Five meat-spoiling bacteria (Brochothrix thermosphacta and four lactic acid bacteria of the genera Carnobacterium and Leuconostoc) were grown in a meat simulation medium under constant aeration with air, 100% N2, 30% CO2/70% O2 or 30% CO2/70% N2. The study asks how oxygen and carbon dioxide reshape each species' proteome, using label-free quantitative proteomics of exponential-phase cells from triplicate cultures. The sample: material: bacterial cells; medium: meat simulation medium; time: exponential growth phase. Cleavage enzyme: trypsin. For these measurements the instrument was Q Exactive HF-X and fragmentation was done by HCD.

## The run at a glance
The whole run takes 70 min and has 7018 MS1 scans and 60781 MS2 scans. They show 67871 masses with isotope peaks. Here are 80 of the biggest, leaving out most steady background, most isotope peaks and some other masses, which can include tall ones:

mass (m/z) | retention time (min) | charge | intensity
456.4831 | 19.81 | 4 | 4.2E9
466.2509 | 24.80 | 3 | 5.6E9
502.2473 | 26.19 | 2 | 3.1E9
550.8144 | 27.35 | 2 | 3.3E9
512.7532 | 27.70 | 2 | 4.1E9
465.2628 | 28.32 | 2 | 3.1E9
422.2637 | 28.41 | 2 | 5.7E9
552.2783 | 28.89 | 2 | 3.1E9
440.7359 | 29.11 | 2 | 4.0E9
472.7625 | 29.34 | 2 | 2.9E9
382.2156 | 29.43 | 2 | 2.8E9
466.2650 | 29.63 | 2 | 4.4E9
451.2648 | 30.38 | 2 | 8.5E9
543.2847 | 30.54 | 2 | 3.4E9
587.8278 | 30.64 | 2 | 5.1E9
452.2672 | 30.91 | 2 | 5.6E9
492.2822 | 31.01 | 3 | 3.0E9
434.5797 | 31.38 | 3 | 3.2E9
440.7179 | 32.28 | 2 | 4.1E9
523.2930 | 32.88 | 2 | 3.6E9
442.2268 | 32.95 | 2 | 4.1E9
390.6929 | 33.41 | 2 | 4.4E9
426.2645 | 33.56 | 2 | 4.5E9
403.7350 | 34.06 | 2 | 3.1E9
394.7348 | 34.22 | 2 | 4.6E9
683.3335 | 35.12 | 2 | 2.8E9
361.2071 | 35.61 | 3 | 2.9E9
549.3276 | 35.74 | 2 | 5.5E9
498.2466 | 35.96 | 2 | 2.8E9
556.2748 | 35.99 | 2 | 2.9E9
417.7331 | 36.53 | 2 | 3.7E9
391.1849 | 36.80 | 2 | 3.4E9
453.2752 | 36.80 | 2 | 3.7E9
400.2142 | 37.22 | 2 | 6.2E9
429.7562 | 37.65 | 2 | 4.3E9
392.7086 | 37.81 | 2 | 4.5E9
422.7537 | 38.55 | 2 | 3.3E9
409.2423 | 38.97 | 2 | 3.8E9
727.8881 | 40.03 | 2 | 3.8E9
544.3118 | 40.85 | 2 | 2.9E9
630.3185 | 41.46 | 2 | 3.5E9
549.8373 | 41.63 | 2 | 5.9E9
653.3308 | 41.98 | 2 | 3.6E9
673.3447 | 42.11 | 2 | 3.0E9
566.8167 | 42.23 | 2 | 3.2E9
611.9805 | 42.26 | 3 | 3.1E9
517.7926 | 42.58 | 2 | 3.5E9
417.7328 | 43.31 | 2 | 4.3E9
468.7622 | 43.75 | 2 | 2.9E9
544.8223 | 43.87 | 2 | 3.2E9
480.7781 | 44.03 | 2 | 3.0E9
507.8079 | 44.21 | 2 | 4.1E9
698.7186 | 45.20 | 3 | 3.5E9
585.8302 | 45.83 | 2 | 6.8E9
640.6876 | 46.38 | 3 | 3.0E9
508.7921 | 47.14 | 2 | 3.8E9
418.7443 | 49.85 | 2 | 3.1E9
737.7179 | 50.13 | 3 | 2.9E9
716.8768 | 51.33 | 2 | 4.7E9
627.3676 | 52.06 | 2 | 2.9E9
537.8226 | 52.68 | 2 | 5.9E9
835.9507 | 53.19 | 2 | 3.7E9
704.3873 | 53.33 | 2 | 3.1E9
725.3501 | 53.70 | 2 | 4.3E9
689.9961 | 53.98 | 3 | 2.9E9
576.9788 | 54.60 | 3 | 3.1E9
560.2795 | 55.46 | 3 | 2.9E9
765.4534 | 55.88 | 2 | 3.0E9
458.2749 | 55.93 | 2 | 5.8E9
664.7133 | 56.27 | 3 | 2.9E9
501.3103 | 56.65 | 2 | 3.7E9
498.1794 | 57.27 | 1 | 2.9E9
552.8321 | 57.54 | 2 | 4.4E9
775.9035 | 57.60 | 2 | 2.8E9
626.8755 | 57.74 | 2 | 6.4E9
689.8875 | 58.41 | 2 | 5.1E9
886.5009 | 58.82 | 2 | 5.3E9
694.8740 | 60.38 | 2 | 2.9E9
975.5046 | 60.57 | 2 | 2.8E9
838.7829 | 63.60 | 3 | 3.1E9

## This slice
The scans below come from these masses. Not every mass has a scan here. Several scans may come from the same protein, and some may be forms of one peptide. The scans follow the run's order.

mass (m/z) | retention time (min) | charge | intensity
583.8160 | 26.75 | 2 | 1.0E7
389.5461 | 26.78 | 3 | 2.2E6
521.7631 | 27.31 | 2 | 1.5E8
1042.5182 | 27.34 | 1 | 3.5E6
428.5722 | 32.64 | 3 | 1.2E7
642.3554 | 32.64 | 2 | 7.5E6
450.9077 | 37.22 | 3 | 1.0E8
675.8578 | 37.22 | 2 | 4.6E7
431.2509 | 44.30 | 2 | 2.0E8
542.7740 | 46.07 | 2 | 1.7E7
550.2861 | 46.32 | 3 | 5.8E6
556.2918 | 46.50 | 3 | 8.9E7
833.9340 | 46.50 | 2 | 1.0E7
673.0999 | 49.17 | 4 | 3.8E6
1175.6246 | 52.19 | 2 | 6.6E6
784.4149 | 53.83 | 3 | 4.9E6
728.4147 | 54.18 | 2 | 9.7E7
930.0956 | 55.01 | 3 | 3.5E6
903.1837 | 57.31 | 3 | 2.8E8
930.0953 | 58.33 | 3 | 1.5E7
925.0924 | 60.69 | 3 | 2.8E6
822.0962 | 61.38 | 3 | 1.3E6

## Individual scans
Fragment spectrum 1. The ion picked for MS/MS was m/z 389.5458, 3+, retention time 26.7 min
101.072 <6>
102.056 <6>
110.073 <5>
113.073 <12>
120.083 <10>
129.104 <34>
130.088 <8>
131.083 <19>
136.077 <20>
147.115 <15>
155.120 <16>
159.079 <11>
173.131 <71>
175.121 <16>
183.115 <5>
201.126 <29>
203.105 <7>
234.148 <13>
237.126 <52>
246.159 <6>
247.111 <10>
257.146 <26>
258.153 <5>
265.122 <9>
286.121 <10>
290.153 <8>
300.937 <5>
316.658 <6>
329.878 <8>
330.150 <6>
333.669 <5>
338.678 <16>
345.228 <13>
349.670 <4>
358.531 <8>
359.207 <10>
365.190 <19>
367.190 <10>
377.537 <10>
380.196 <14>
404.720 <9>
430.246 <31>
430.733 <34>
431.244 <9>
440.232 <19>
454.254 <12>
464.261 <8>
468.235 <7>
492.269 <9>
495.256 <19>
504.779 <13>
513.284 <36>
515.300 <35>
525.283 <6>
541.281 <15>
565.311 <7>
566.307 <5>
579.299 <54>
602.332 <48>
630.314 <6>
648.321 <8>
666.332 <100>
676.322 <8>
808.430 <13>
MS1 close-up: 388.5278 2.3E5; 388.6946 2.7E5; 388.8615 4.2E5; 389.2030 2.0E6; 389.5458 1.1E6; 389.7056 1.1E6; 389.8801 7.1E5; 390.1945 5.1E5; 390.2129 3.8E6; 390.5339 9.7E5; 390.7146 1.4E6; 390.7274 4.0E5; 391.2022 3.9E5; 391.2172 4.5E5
Assigned peaks: y1-H2O 129.10 | y1-NH3 130.09 | a2 131.08 | y1 147.12 | b2 159.08 | y2 234.15 | y3 365.19 | y7++ 404.72 | y8++ 454.25 | y4 464.26 | y9++ 504.78 | y5 565.31 | b6 602.33 | y7 808.43
Likeliest peptide: GTTVDKTVMSK - 0.90
Source protein: DNA-directed RNA polymerase subunit beta (rpoB, A0AB35G0Y6)
Probable second peptide in the scan: ISSM(ox)VAR, charge 2, m/z 390.21; its peaks: y1 175.12 | b2 201.13 | y2 246.16 | y3 345.23 | y4 492.27 | y5 579.30 | y6 666.33

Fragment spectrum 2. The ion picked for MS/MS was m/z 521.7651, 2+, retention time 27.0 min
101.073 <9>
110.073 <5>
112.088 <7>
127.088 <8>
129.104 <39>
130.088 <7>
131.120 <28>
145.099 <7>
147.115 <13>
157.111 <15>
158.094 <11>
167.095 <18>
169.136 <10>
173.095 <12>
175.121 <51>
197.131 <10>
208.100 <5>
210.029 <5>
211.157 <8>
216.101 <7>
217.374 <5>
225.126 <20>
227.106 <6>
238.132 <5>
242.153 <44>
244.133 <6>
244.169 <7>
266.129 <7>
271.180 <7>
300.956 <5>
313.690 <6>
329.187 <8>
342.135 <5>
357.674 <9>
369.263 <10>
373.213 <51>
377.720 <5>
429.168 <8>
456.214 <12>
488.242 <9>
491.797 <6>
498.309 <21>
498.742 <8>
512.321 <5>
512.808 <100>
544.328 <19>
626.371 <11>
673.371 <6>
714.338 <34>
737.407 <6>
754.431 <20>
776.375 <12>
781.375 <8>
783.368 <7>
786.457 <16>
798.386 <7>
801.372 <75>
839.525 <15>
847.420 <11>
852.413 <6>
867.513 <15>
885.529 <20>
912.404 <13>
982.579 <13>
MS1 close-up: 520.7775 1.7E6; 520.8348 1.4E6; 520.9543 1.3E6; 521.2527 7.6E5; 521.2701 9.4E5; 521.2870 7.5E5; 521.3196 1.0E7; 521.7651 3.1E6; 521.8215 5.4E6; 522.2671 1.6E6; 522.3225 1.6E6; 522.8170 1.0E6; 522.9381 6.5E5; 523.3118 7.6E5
Assigned peaks: Imm-Q 101.07 | y1-H2O 129.10 | y1-NH3 130.09 | y1 147.12 | b2-NH3 225.13 | b2 242.15 | b3 329.19 | int PED 342.14 | y6++ 357.67 | y3 373.21 | int SPED 429.17 | y8-H2O++ 456.21 | y4 488.24 | y6 714.34 | y7-H2O 783.37 | y7 801.37 | y8-NH3 912.40
Likeliest peptide: IQSPEDPEK - 0.99
Source protein: DNA-directed RNA polymerase subunit beta (rpoB, A0AB35G0Y6)
Probable second peptide in the scan: RVIEQQIR, charge 2, m/z 521.32; its peaks: y1 175.12 | b3 369.26 | b4 498.31 | y4 544.33 | b5 626.37 | y5 673.37 | b6 754.43 | y6 786.46 | b7 867.51 | y7 885.53

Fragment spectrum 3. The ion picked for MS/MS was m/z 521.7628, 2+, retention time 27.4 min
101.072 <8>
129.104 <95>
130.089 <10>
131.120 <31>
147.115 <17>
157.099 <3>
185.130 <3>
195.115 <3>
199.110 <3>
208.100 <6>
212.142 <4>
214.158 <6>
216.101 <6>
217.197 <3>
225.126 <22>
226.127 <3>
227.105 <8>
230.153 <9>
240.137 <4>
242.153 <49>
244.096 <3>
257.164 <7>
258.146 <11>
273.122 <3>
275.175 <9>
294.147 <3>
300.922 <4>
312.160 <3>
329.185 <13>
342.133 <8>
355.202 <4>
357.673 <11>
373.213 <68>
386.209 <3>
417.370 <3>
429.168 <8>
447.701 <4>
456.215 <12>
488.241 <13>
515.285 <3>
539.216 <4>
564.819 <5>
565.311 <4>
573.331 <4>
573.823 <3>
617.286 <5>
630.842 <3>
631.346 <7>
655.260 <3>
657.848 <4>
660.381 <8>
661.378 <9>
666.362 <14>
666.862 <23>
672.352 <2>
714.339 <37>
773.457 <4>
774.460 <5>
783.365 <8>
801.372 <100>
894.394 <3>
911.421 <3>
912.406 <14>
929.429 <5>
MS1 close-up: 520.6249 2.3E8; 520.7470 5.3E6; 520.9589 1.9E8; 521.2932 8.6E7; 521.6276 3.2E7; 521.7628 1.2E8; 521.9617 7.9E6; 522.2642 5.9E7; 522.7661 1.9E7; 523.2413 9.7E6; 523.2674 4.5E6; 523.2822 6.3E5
The same precursor as scan 2 and at about the same time. The peaks in common include scan 2's b2, b3, y1, y3, y4, y6, y6++ and y7.
Assigned peaks: Imm-Q 101.07 | y1-H2O 129.10 | y1-NH3 130.09 | y1 147.12 | int PE-CO 199.11 | a2 214.16 | int QS 216.10 | b2-NH3 225.13 | b2-NH3 isotope 226.13 | int PE 227.11 | b2 242.15 | y2-H2O 258.15 | b3-NH3 312.16 | b3 329.19 | int PED 342.13 | y3-H2O 355.20 | y6++ 357.67 | y3 373.21 | int SPED 429.17 | y8-H2O++ 456.22 | y4 488.24 | y5 617.29 | y6 714.34 | y7-H2O 783.37 | y7 801.37 | y8-H2O 911.42 | y8-NH3 912.41 | y8 929.43
Likeliest peptide: IQSPEDPEK - 0.99
Source protein: DNA-directed RNA polymerase subunit beta (rpoB, A0AB35G0Y6)

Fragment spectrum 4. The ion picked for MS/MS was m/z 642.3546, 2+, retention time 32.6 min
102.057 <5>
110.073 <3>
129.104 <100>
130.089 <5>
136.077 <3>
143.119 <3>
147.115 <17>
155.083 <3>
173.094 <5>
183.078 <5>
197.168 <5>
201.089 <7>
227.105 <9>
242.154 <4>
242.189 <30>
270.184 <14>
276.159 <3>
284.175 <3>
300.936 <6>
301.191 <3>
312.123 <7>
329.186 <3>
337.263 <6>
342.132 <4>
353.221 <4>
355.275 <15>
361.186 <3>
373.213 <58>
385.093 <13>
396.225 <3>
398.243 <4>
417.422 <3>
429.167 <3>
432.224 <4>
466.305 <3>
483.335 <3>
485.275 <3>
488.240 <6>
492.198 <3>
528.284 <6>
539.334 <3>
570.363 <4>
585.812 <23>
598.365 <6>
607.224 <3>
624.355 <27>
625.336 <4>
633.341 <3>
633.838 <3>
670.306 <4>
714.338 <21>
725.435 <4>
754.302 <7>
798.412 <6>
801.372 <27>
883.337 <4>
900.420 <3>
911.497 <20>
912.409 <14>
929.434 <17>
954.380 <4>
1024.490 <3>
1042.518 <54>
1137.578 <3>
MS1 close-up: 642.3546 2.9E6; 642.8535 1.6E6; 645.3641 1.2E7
Relative to scan 2, this peptide measures about 241.18 Da heavier. Recurring here: that scan's y1, y3, y4, y6 and y7. Shifted by that mass: scan 2's b2 to 483.34 (b4 here), b3 to 570.36 (b5 here).
Assigned peaks: Imm-E 102.06 | y1-H2O 129.10 | y1-NH3 130.09 | y1 147.12 | int PE 227.11 | int IQ 242.15 | b2 242.19 | y2 276.16 | int IQS 329.19 | b3-H2O 337.26 | int PED 342.13 | b3 355.28 | y3 373.21 | int SPED 429.17 | b4-NH3 466.31 | b4 483.34 | y4 488.24 | b5 570.36 | y10++ 585.81 | precursor-NH3++ 633.84 | y6 714.34 | y7 801.37 | b8 911.50 | y8-NH3 912.41 | y8 929.43 | y9 1042.52
Likeliest peptide: IKIQSPEDPEK - 0.99
Source protein: DNA-directed RNA polymerase subunit beta (rpoB, A0AB35G0Y6)

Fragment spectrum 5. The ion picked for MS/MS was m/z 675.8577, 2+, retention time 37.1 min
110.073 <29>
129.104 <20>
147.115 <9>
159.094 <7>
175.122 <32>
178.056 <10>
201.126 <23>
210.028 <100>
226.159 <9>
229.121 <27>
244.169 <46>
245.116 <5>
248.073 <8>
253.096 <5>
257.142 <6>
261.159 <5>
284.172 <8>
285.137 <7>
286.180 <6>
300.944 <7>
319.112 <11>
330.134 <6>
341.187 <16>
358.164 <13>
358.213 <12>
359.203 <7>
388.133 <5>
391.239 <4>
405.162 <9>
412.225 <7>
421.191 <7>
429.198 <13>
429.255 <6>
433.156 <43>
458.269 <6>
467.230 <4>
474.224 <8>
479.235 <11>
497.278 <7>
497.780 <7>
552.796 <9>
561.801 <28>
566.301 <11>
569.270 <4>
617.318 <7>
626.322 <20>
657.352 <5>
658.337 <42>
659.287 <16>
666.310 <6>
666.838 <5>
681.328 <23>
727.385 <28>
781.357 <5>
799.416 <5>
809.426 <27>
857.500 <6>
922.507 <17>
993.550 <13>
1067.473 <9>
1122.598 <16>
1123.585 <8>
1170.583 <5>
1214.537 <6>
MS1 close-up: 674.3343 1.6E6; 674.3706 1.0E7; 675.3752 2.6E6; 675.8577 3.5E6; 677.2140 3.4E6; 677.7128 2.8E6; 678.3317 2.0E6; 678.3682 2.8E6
Assigned peaks: y1 175.12 | a2 201.13 | b2 229.12 | int EEA 330.13 | b3 358.16 | b4 429.20 | y3 467.23 | y8++ 497.28 | y8++ isotope 497.78 | y9-H2O++ 552.80 | y9++ 561.80 | y4 566.30 | y10-H2O++ 617.32 | y10++ 626.32 | y5 681.33 | y6 809.43 | y7 922.51 | y8 993.55 | y9 1122.60
Likeliest peptide: VEEALKDVYER - 0.99
Source protein: DNA-directed RNA polymerase subunit beta (rpoB, A0AB35G0Y6)

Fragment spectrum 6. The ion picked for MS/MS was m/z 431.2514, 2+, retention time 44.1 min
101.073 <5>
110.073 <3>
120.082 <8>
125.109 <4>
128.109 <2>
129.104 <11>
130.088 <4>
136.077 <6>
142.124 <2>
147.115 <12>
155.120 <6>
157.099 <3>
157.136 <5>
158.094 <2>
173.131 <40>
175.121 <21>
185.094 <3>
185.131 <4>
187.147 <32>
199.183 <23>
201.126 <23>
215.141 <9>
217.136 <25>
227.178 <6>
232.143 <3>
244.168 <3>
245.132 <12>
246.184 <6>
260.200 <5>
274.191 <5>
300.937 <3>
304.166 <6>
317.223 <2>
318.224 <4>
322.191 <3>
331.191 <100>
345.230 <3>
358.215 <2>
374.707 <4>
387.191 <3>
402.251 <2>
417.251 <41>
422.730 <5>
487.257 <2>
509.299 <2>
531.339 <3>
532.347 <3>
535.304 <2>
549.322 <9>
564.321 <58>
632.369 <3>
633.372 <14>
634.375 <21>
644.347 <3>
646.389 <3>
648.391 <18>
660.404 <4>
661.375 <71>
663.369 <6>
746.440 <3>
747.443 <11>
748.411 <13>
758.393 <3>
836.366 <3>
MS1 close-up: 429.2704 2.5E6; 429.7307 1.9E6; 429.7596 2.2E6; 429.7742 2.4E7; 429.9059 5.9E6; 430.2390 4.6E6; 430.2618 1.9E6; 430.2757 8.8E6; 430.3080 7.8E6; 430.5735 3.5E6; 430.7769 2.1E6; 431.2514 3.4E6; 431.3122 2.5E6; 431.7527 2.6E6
Assigned peaks: Imm-F 120.08 | int SP-CO 157.10 | y1-NH3 158.09 | a2 173.13 | y1 175.12 | int SP 185.09 | b2 201.13 | int PF-CO 217.14 | int PF 245.13 | y2 304.17 | y5++ 331.19 | int PFL 358.22 | y6++ 374.71 | y3 417.25 | y4 564.32 | y5-NH3 644.35 | y5 661.38 | y6 748.41
Likeliest peptide: LSPFLER - 0.95
Source protein: DNA-directed RNA polymerase subunit beta (rpoB, A0AB35G0Y6)

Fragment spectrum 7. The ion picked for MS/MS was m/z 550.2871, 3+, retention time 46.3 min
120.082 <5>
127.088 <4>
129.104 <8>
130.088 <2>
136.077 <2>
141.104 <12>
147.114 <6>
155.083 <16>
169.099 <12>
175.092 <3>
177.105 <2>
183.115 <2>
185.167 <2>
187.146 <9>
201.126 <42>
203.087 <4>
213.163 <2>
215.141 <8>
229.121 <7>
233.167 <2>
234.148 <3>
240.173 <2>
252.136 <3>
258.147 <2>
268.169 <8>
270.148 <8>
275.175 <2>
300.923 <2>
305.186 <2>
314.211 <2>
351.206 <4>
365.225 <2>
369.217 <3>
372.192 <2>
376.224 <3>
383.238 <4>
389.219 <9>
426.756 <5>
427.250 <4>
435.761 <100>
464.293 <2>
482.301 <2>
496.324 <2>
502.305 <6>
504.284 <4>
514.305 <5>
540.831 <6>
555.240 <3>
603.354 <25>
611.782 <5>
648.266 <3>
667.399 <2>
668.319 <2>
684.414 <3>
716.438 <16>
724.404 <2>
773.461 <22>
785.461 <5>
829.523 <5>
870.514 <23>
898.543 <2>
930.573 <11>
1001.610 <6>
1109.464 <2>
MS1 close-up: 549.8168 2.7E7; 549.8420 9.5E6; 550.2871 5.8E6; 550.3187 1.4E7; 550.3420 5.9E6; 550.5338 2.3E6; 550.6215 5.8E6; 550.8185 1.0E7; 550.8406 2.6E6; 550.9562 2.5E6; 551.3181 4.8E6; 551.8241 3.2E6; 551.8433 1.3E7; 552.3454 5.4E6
Assigned peaks: a2 187.15 | b2 215.14 | b3 314.21 | y10++ 555.24 | y11++ 611.78 | y5 648.27 | y12++ 668.32 | y10 1109.46
Likeliest peptide: TLVLIGN(-nh3)GHIDENDR - 0.35; another sequence or form - 0.65
Source protein: DNA-directed RNA polymerase subunit beta (rpoB, A0AB35G0Y6), if the peptide is right

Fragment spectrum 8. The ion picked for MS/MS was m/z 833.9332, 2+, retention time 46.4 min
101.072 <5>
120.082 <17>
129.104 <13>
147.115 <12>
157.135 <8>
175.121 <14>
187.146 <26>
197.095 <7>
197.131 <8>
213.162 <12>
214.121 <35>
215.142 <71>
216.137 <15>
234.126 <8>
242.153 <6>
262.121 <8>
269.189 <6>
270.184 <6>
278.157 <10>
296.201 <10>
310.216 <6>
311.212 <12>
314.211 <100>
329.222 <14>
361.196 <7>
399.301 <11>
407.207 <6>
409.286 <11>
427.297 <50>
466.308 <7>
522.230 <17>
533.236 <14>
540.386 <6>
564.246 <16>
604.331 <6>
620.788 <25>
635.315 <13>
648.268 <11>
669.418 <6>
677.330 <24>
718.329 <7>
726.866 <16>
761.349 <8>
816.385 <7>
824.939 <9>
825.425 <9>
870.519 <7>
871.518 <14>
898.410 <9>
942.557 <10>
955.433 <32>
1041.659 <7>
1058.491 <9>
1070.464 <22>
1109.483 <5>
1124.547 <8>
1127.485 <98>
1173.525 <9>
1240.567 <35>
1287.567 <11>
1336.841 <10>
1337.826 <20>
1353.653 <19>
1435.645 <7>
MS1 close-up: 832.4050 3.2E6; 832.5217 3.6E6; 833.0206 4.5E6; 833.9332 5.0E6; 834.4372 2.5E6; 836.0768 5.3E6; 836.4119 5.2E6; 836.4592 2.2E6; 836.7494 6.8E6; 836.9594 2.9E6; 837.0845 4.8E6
Assigned peaks: y1 175.12 | a2 187.15 | b2-H2O 197.13 | int LV 213.16 | b2 215.14 | b3-H2O 296.20 | b3 314.21 | a4 399.30 | b4-H2O 409.29 | b4 427.30 | y4 533.24 | b5 540.39 | y10++ 564.25 | y11++ 620.79 | y5 648.27 | y12++ 677.33 | y13++ 726.87 | y6 761.35 | precursor-NH3++ 825.43 | y7 898.41 | y8 955.43 | y9 1070.46 | y10-H2O 1109.48 | y10 1127.49 | y11 1240.57 | y12 1353.65
Likeliest peptide: TLVLIGN(deam)GHIDENDR - 0.99
Source protein: DNA-directed RNA polymerase subunit beta (rpoB, A0AB35G0Y6)

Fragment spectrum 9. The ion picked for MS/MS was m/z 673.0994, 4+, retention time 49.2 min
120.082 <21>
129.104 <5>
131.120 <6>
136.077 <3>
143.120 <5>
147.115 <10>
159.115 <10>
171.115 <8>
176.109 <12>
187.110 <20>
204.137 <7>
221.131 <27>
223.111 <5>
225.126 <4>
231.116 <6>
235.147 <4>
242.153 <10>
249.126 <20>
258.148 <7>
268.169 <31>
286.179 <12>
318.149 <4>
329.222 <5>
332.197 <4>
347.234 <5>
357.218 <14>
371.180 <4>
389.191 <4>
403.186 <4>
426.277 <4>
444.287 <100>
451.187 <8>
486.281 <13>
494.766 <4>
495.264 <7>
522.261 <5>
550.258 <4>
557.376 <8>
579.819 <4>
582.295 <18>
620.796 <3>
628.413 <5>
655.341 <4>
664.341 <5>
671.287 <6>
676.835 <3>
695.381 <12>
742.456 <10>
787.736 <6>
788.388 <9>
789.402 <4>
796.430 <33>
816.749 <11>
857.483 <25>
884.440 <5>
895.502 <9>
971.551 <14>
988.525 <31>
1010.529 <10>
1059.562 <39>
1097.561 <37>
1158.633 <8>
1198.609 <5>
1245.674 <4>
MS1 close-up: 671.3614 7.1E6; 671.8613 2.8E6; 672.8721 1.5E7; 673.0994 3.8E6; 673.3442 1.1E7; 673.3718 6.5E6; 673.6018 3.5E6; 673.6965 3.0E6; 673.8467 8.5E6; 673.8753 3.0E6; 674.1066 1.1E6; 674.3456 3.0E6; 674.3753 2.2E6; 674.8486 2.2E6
Assigned peaks: b2-NH3 225.13 | b2 242.15 | y12++ 676.84 | y21+++ 787.74 | y22+++ 816.75 | y18++ 1010.53
Likeliest peptide: IQSPEDPEKTLVLIGNGHIDENDR - 0.60; another sequence or form - 0.40
Source protein: DNA-directed RNA polymerase subunit beta (rpoB, A0AB35G0Y6), if the peptide is right
Probable second peptide in the scan: FTSDVTLSYQGK, charge 2, m/z 673.34; its peaks: y1 147.12 | y2 204.14 | b2 249.13 | y3 332.20 | b4 451.19 | y4 495.26 | b5 550.26 | y5 582.30 | y6 695.38 | y7 796.43 | y8 895.50 | y10 1097.56 | y11 1198.61

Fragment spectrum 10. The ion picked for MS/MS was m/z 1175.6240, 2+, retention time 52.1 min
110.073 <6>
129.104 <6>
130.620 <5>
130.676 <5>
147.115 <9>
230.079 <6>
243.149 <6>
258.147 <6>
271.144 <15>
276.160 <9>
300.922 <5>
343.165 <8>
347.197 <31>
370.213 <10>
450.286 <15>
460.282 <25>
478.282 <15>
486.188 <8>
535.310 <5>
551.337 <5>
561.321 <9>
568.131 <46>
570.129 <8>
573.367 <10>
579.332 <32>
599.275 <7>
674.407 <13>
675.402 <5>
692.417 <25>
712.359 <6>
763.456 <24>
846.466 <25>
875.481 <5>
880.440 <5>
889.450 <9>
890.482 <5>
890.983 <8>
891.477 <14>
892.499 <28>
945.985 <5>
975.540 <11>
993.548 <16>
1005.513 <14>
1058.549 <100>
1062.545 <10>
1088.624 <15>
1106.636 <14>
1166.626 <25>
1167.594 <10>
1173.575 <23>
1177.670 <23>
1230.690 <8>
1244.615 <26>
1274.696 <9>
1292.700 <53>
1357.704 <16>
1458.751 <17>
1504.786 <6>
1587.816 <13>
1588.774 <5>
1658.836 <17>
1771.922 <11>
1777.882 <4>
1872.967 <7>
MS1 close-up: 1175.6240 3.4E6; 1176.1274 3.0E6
Assigned peaks: Imm-H 110.07 | y1-H2O 129.10 | y1 147.12 | y2-H2O 258.15 | y2 276.16 | y3 347.20 | a4 450.29 | y4 460.28 | b4 478.28 | int PDSGE 486.19 | a5 551.34 | b5-H2O 561.32 | y5 573.37 | b5 579.33 | int PDSGEI 599.28 | b6-H2O 674.41 | b6 692.42 | b7 763.46 | y8 846.47 | b8-NH3 875.48 | b17-H2O++ 880.44 | b17++ 889.45 | b8 892.50 | b18++ 945.99 | b9-H2O 975.54 | b9 993.55 | y19++ 1005.51 | y10 1058.55 | y20++ 1062.55 | b10-H2O 1088.62 | b10 1106.64 | precursor-H2O++ 1166.63 | y11 1173.58 | b11 1177.67 | y12 1244.62 | b12-H2O 1274.70 | b12 1292.70 | y13 1357.70 | y14 1458.75 | b14 1504.79 | y16 1658.84 | y17 1771.92 | b17 1777.88 | y18 1872.97
Likeliest peptide: LLNHTLAETLADPDSGEIIAEK - 0.99
Source protein: DNA-directed RNA polymerase subunit beta (rpoB, A0AB35G0Y6)

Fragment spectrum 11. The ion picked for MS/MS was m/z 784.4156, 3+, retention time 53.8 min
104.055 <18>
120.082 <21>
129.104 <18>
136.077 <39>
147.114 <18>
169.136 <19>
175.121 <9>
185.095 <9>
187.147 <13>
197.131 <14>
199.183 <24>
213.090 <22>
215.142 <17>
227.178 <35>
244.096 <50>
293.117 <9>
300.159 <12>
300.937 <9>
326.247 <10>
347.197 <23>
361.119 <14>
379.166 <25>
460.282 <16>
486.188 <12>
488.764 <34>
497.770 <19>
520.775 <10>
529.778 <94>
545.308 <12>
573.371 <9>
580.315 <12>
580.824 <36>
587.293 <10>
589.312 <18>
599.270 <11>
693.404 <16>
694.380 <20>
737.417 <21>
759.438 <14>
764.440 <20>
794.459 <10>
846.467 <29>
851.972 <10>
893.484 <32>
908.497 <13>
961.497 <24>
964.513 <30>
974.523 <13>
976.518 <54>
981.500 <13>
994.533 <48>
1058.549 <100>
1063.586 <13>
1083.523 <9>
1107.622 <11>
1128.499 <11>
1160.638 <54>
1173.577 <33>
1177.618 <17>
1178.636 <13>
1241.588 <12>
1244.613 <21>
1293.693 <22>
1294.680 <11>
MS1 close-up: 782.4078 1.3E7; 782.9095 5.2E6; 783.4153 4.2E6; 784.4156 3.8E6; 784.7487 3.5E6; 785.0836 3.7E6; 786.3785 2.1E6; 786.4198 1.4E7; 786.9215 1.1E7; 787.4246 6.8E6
Relative to scan 10, this peptide measures about 0.99 Da heavier. Recurring here: scan 10's y1, y3, y4, y5, y8, y10, y11 and y12. Shifted by that mass: that scan's b5 to 580.32, b6 to 693.40, b7 to 764.44, b8 to 893.48, b9 to 994.53.
Assigned peaks: y1-H2O 129.10 | y1 147.11 | int DP-CO 185.10 | int TL-CO 187.15 | int TL-H2O 197.13 | a2 199.18 | int DP 213.09 | int TL 215.14 | b2 227.18 | int LAD 300.16 | y3 347.20 | y4 460.28 | int PDSGE 486.19 | b9-H2O++ 488.76 | b9++ 497.77 | y10-H2O++ 520.78 | y10++ 529.78 | b10-H2O++ 545.31 | y5 573.37 | b5 580.32 | b11-H2O++ 580.82 | y11++ 587.29 | int PDSGEI 599.27 | b6 693.40 | y7 759.44 | b7 764.44 | y8 846.47 | b8 893.48 | y9 961.50 | b9-H2O 976.52 | b9 994.53 | y10 1058.55 | b10 1107.62 | b11-H2O 1160.64 | y11 1173.58 | y12 1244.61 | b12 1293.69
Likeliest peptide: LLN(deam)HTLAETLADPDSGEIIAEK - 0.95
Source protein: DNA-directed RNA polymerase subunit beta (rpoB, A0AB35G0Y6)

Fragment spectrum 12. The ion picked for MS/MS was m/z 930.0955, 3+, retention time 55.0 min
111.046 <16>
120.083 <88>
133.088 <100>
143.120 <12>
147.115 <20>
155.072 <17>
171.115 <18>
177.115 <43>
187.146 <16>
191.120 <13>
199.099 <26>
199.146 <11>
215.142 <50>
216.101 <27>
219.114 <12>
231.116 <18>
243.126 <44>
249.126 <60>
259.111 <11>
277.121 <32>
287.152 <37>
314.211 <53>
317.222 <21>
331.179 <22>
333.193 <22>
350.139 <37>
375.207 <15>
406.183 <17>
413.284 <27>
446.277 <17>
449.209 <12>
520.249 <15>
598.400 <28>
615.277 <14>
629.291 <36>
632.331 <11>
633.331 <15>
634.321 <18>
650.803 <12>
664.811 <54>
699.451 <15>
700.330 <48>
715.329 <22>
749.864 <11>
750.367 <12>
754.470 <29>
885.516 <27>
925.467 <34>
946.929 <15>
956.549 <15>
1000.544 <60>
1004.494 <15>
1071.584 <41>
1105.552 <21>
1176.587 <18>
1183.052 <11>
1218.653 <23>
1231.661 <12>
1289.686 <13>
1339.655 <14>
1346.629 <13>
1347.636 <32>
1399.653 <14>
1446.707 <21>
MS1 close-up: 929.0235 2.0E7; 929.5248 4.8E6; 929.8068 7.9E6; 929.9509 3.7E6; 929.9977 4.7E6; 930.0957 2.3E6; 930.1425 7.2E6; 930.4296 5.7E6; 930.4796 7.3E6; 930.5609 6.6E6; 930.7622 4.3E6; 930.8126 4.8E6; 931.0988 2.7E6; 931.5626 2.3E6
Assigned peaks: Imm-F 120.08 | y1 147.12 | a2 249.13 | b2-H2O 259.11 | b2 277.12 | b3-H2O 406.18 | y6 715.33 | y8 925.47 | y16++ 946.93 | y21++ 1183.05
Likeliest peptide: EFFGSSQLSQFM(ox)DQTNPLGEMNHK - 0.85; another sequence or form - 0.15
Source protein: DNA-directed RNA polymerase subunit beta (rpoB, A0AB35G0Y6)
Probable second peptide in the scan: TLVVVDEDNENAILSAR, charge 2, m/z 929.49; its peaks: b2 215.14 | b3 314.21 | y3 333.19 | b4 413.28 | y4 446.28 | y12 1346.63

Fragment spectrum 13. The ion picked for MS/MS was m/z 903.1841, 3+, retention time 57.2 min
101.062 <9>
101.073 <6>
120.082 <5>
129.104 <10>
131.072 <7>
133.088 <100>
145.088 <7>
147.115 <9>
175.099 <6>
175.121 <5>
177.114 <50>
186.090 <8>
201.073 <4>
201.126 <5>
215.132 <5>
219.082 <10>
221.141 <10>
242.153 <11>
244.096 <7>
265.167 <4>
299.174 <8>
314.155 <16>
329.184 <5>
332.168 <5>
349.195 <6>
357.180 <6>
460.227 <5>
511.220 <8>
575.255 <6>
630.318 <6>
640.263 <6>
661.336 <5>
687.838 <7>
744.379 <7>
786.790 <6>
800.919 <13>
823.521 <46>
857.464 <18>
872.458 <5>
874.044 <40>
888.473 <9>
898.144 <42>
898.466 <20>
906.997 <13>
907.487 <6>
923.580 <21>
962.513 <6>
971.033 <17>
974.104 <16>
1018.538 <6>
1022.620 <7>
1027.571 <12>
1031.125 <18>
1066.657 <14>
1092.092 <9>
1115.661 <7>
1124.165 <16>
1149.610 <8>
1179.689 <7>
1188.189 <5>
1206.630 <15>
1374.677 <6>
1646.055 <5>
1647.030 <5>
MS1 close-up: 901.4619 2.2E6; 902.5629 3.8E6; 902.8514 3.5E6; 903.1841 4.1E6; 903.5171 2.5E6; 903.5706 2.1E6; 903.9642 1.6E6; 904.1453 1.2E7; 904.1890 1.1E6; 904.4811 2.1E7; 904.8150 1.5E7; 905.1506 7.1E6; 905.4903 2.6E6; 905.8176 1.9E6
Assigned peaks: Imm-Q 101.07 | y1-H2O 129.10 | y1 147.12 | b2-H2O 201.07 | b2 219.08 | int VAA 242.15 | b3-H2O 314.16 | int SIQ 329.18 | b3 332.17 | int IQD 357.18 | b4 460.23 | b5 575.26 | y15++ 823.52 | y16++ 874.04 | y17++ 923.58 | y18++ 974.10 | y19-NH3++ 1022.62 | y19++ 1031.13 | y21++ 1124.17 | y22++ 1188.19
Likeliest peptide: MSIQDANTVTPQQLINIRPVVAAVK at M+1 - 0.90
Source protein: DNA-directed RNA polymerase subunit beta (rpoB, A0AB35G0Y6)

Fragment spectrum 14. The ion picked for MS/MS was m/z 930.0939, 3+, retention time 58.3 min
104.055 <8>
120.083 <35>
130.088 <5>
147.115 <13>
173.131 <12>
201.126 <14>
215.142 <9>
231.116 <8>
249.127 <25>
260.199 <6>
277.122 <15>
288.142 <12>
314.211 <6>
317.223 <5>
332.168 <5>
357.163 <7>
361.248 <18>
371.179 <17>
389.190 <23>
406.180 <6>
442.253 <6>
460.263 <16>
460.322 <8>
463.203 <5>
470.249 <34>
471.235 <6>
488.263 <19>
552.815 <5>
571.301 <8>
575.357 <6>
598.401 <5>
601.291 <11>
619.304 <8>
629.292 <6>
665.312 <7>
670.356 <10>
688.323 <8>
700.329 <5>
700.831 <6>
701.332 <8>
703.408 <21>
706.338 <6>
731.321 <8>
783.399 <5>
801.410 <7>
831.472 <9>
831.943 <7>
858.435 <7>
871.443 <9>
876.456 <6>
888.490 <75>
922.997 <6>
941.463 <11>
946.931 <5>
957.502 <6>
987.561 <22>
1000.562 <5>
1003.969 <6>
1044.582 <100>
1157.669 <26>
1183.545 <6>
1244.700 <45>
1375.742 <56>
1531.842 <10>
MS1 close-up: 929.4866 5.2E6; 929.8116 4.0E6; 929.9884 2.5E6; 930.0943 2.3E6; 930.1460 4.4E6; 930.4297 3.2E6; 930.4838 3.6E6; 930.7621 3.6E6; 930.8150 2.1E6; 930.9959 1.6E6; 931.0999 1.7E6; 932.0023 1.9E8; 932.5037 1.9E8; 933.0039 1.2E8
Same precursor as scan 12, but 3 min later. A modification may sit on another residue here, which would move the fragments between the two sites. Recurring here: that scan's b2, y1 and y16++.
Assigned peaks: Imm-M 104.06 | Imm-F 120.08 | y1-NH3 130.09 | y1 147.12 | a2 249.13 | b2 277.12 | y6-H2O++ 357.16 | b3-H2O 406.18 | b4-H2O 463.20 | y8++ 471.24 | y12++ 700.33 | y12++ isotope 700.83 | y12++ 2nd isotope 701.33 | y6 731.32 | y8 941.46 | y16++ 946.93
Likeliest peptide: EFFGSSQLSQFMDQTNPLGEM(ox)NHK - 0.90
Source protein: DNA-directed RNA polymerase subunit beta (rpoB, A0AB35G0Y6)

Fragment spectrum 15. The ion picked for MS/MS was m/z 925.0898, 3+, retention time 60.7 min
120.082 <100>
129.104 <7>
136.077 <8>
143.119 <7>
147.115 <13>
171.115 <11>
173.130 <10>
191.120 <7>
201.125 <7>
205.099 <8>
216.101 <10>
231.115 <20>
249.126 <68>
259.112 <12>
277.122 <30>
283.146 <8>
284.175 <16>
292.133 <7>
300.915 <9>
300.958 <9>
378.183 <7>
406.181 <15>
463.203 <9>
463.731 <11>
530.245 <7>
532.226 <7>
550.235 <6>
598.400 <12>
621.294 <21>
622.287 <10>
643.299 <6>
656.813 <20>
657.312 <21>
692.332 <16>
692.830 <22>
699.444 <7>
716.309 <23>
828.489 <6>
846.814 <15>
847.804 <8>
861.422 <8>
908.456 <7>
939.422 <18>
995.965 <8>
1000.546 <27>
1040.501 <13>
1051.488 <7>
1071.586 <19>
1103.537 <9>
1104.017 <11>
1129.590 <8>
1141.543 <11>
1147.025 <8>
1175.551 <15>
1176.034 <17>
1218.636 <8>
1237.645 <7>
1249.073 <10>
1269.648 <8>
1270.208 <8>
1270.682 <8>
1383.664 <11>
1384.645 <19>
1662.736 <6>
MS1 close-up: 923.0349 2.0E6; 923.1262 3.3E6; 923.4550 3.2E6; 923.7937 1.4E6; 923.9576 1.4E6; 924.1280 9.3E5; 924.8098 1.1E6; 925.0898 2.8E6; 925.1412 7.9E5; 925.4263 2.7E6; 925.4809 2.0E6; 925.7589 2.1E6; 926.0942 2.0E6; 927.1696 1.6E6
Against scan 14, the neutral mass is about 15.01 Da lighter. Shared peaks include that scan's b2 and y1. Moved by the same mass, divided by the ion's charge: scan 14's y6 to 716.31, y8++ to 463.73, y16++ to 939.42.
Assigned peaks: Imm-F 120.08 | y1-H2O 129.10 | int LG-CO 143.12 | y1 147.12 | int LG 171.12 | int LS-CO 173.13 | int LS 201.13 | int FG 205.10 | int SQ 216.10 | a2 249.13 | b2-H2O 259.11 | b2 277.12 | y2 284.18 | int FGS 292.13 | b3-H2O 406.18 | b4-H2O 463.20 | y8++ 463.73 | y4 530.25 | b5-H2O 550.24 | y6 716.31 | y16++ 939.42 | y17++ 995.97 | y9 1040.50 | y18-NH3++ 1051.49 | y10 1141.54 | y20++ 1147.03 | y21++ 1175.55 | y22++ 1249.07 | y12 1384.65 | y14 1662.74
Likeliest peptide: EFFGSSQLSQFMDQTNPLGEMN(deam)HK - 0.98
Source protein: DNA-directed RNA polymerase subunit beta (rpoB, A0AB35G0Y6)

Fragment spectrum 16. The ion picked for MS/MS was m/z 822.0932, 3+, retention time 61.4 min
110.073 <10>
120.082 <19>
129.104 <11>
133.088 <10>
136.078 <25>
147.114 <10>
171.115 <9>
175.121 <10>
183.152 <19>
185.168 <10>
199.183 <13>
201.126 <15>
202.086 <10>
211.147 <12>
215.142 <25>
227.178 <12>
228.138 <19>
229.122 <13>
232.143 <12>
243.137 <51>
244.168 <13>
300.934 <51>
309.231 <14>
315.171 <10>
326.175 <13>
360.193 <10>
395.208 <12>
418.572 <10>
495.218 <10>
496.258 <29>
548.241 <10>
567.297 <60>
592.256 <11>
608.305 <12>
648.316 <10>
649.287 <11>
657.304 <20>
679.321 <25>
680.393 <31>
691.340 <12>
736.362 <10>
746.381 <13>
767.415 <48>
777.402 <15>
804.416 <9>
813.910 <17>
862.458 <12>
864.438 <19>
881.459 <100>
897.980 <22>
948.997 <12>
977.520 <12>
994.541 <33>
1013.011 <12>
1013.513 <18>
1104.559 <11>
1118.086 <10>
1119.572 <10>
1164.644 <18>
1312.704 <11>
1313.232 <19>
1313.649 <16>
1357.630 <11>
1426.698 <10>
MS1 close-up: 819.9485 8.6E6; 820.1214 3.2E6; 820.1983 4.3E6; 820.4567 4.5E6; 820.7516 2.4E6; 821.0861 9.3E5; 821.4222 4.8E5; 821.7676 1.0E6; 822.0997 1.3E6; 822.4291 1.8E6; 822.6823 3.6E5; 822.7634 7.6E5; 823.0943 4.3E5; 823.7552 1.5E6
Assigned peaks: Imm-Y 136.08 | y1 175.12 | a2 201.13 | b2 229.12 | y2 232.14 | int INS 315.17 | b3 326.18 | y3 395.21 | y4 496.26 | y5 567.30 | y7 767.42 | y8-NH3 864.44 | y8 881.46 | y18++ 949.00 | y9-NH3 977.52 | y9 994.54 | y19++ 1013.51 | y11 1164.64 | b13 1357.63
Likeliest peptide: IDPIETPEGPNIGLINSLATYGR, carrying an aluminium ion in place of three protons (+23.958 Da) at an undetermined site - 0.90
Source protein: DNA-directed RNA polymerase subunit beta (rpoB, A0AB35G0Y6)

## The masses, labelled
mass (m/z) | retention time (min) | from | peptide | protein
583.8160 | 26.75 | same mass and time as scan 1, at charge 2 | GTTVDKTVMSK | rpoB
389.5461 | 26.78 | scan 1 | GTTVDKTVMSK | rpoB
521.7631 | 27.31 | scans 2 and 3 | IQSPEDPEK | rpoB
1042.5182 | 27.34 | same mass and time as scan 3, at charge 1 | IQSPEDPEK | rpoB
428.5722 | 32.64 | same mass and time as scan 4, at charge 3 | IKIQSPEDPEK | rpoB
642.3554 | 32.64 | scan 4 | IKIQSPEDPEK | rpoB
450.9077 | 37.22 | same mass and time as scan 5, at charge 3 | VEEALKDVYER | rpoB
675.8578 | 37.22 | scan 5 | VEEALKDVYER | rpoB
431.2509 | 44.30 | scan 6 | LSPFLER | rpoB
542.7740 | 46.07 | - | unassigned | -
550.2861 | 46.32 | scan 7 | TLVLIGN(-nh3)GHIDENDR (only a guess) | rpoB, if the peptide is right
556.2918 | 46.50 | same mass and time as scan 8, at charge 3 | TLVLIGN(deam)GHIDENDR | rpoB
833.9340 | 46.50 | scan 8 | TLVLIGN(deam)GHIDENDR | rpoB
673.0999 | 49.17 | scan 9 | IQSPEDPEKTLVLIGNGHIDENDR (uncertain) | rpoB, if the peptide is right
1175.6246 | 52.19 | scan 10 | LLNHTLAETLADPDSGEIIAEK | rpoB
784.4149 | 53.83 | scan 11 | LLN(deam)HTLAETLADPDSGEIIAEK | rpoB
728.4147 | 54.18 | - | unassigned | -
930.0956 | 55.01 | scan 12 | EFFGSSQLSQFM(ox)DQTNPLGEMNHK | rpoB
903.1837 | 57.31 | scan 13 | MSIQDANTVTPQQLINIRPVVAAVK at M+1 | rpoB
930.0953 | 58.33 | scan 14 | EFFGSSQLSQFMDQTNPLGEM(ox)NHK | rpoB
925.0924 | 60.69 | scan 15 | EFFGSSQLSQFMDQTNPLGEMN(deam)HK | rpoB
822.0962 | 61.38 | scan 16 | IDPIETPEGPNIGLINSLATYGR with an aluminium ion in place of three protons (+23.958 Da) (unlocalised) | rpoB

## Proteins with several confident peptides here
- Scans 1, 2, 3, 4, 5, 6, 8, 10, 11, 12, 13, 14, 15 and 16: 10 peptides of DNA-directed RNA polymerase subunit beta (rpoB, A0AB35G0Y6). These scans cover residues 235-245, 291-330, 355-380, 441-489 and 520-542 of its 1204 residues. Scans 7 and 9 may belong here too.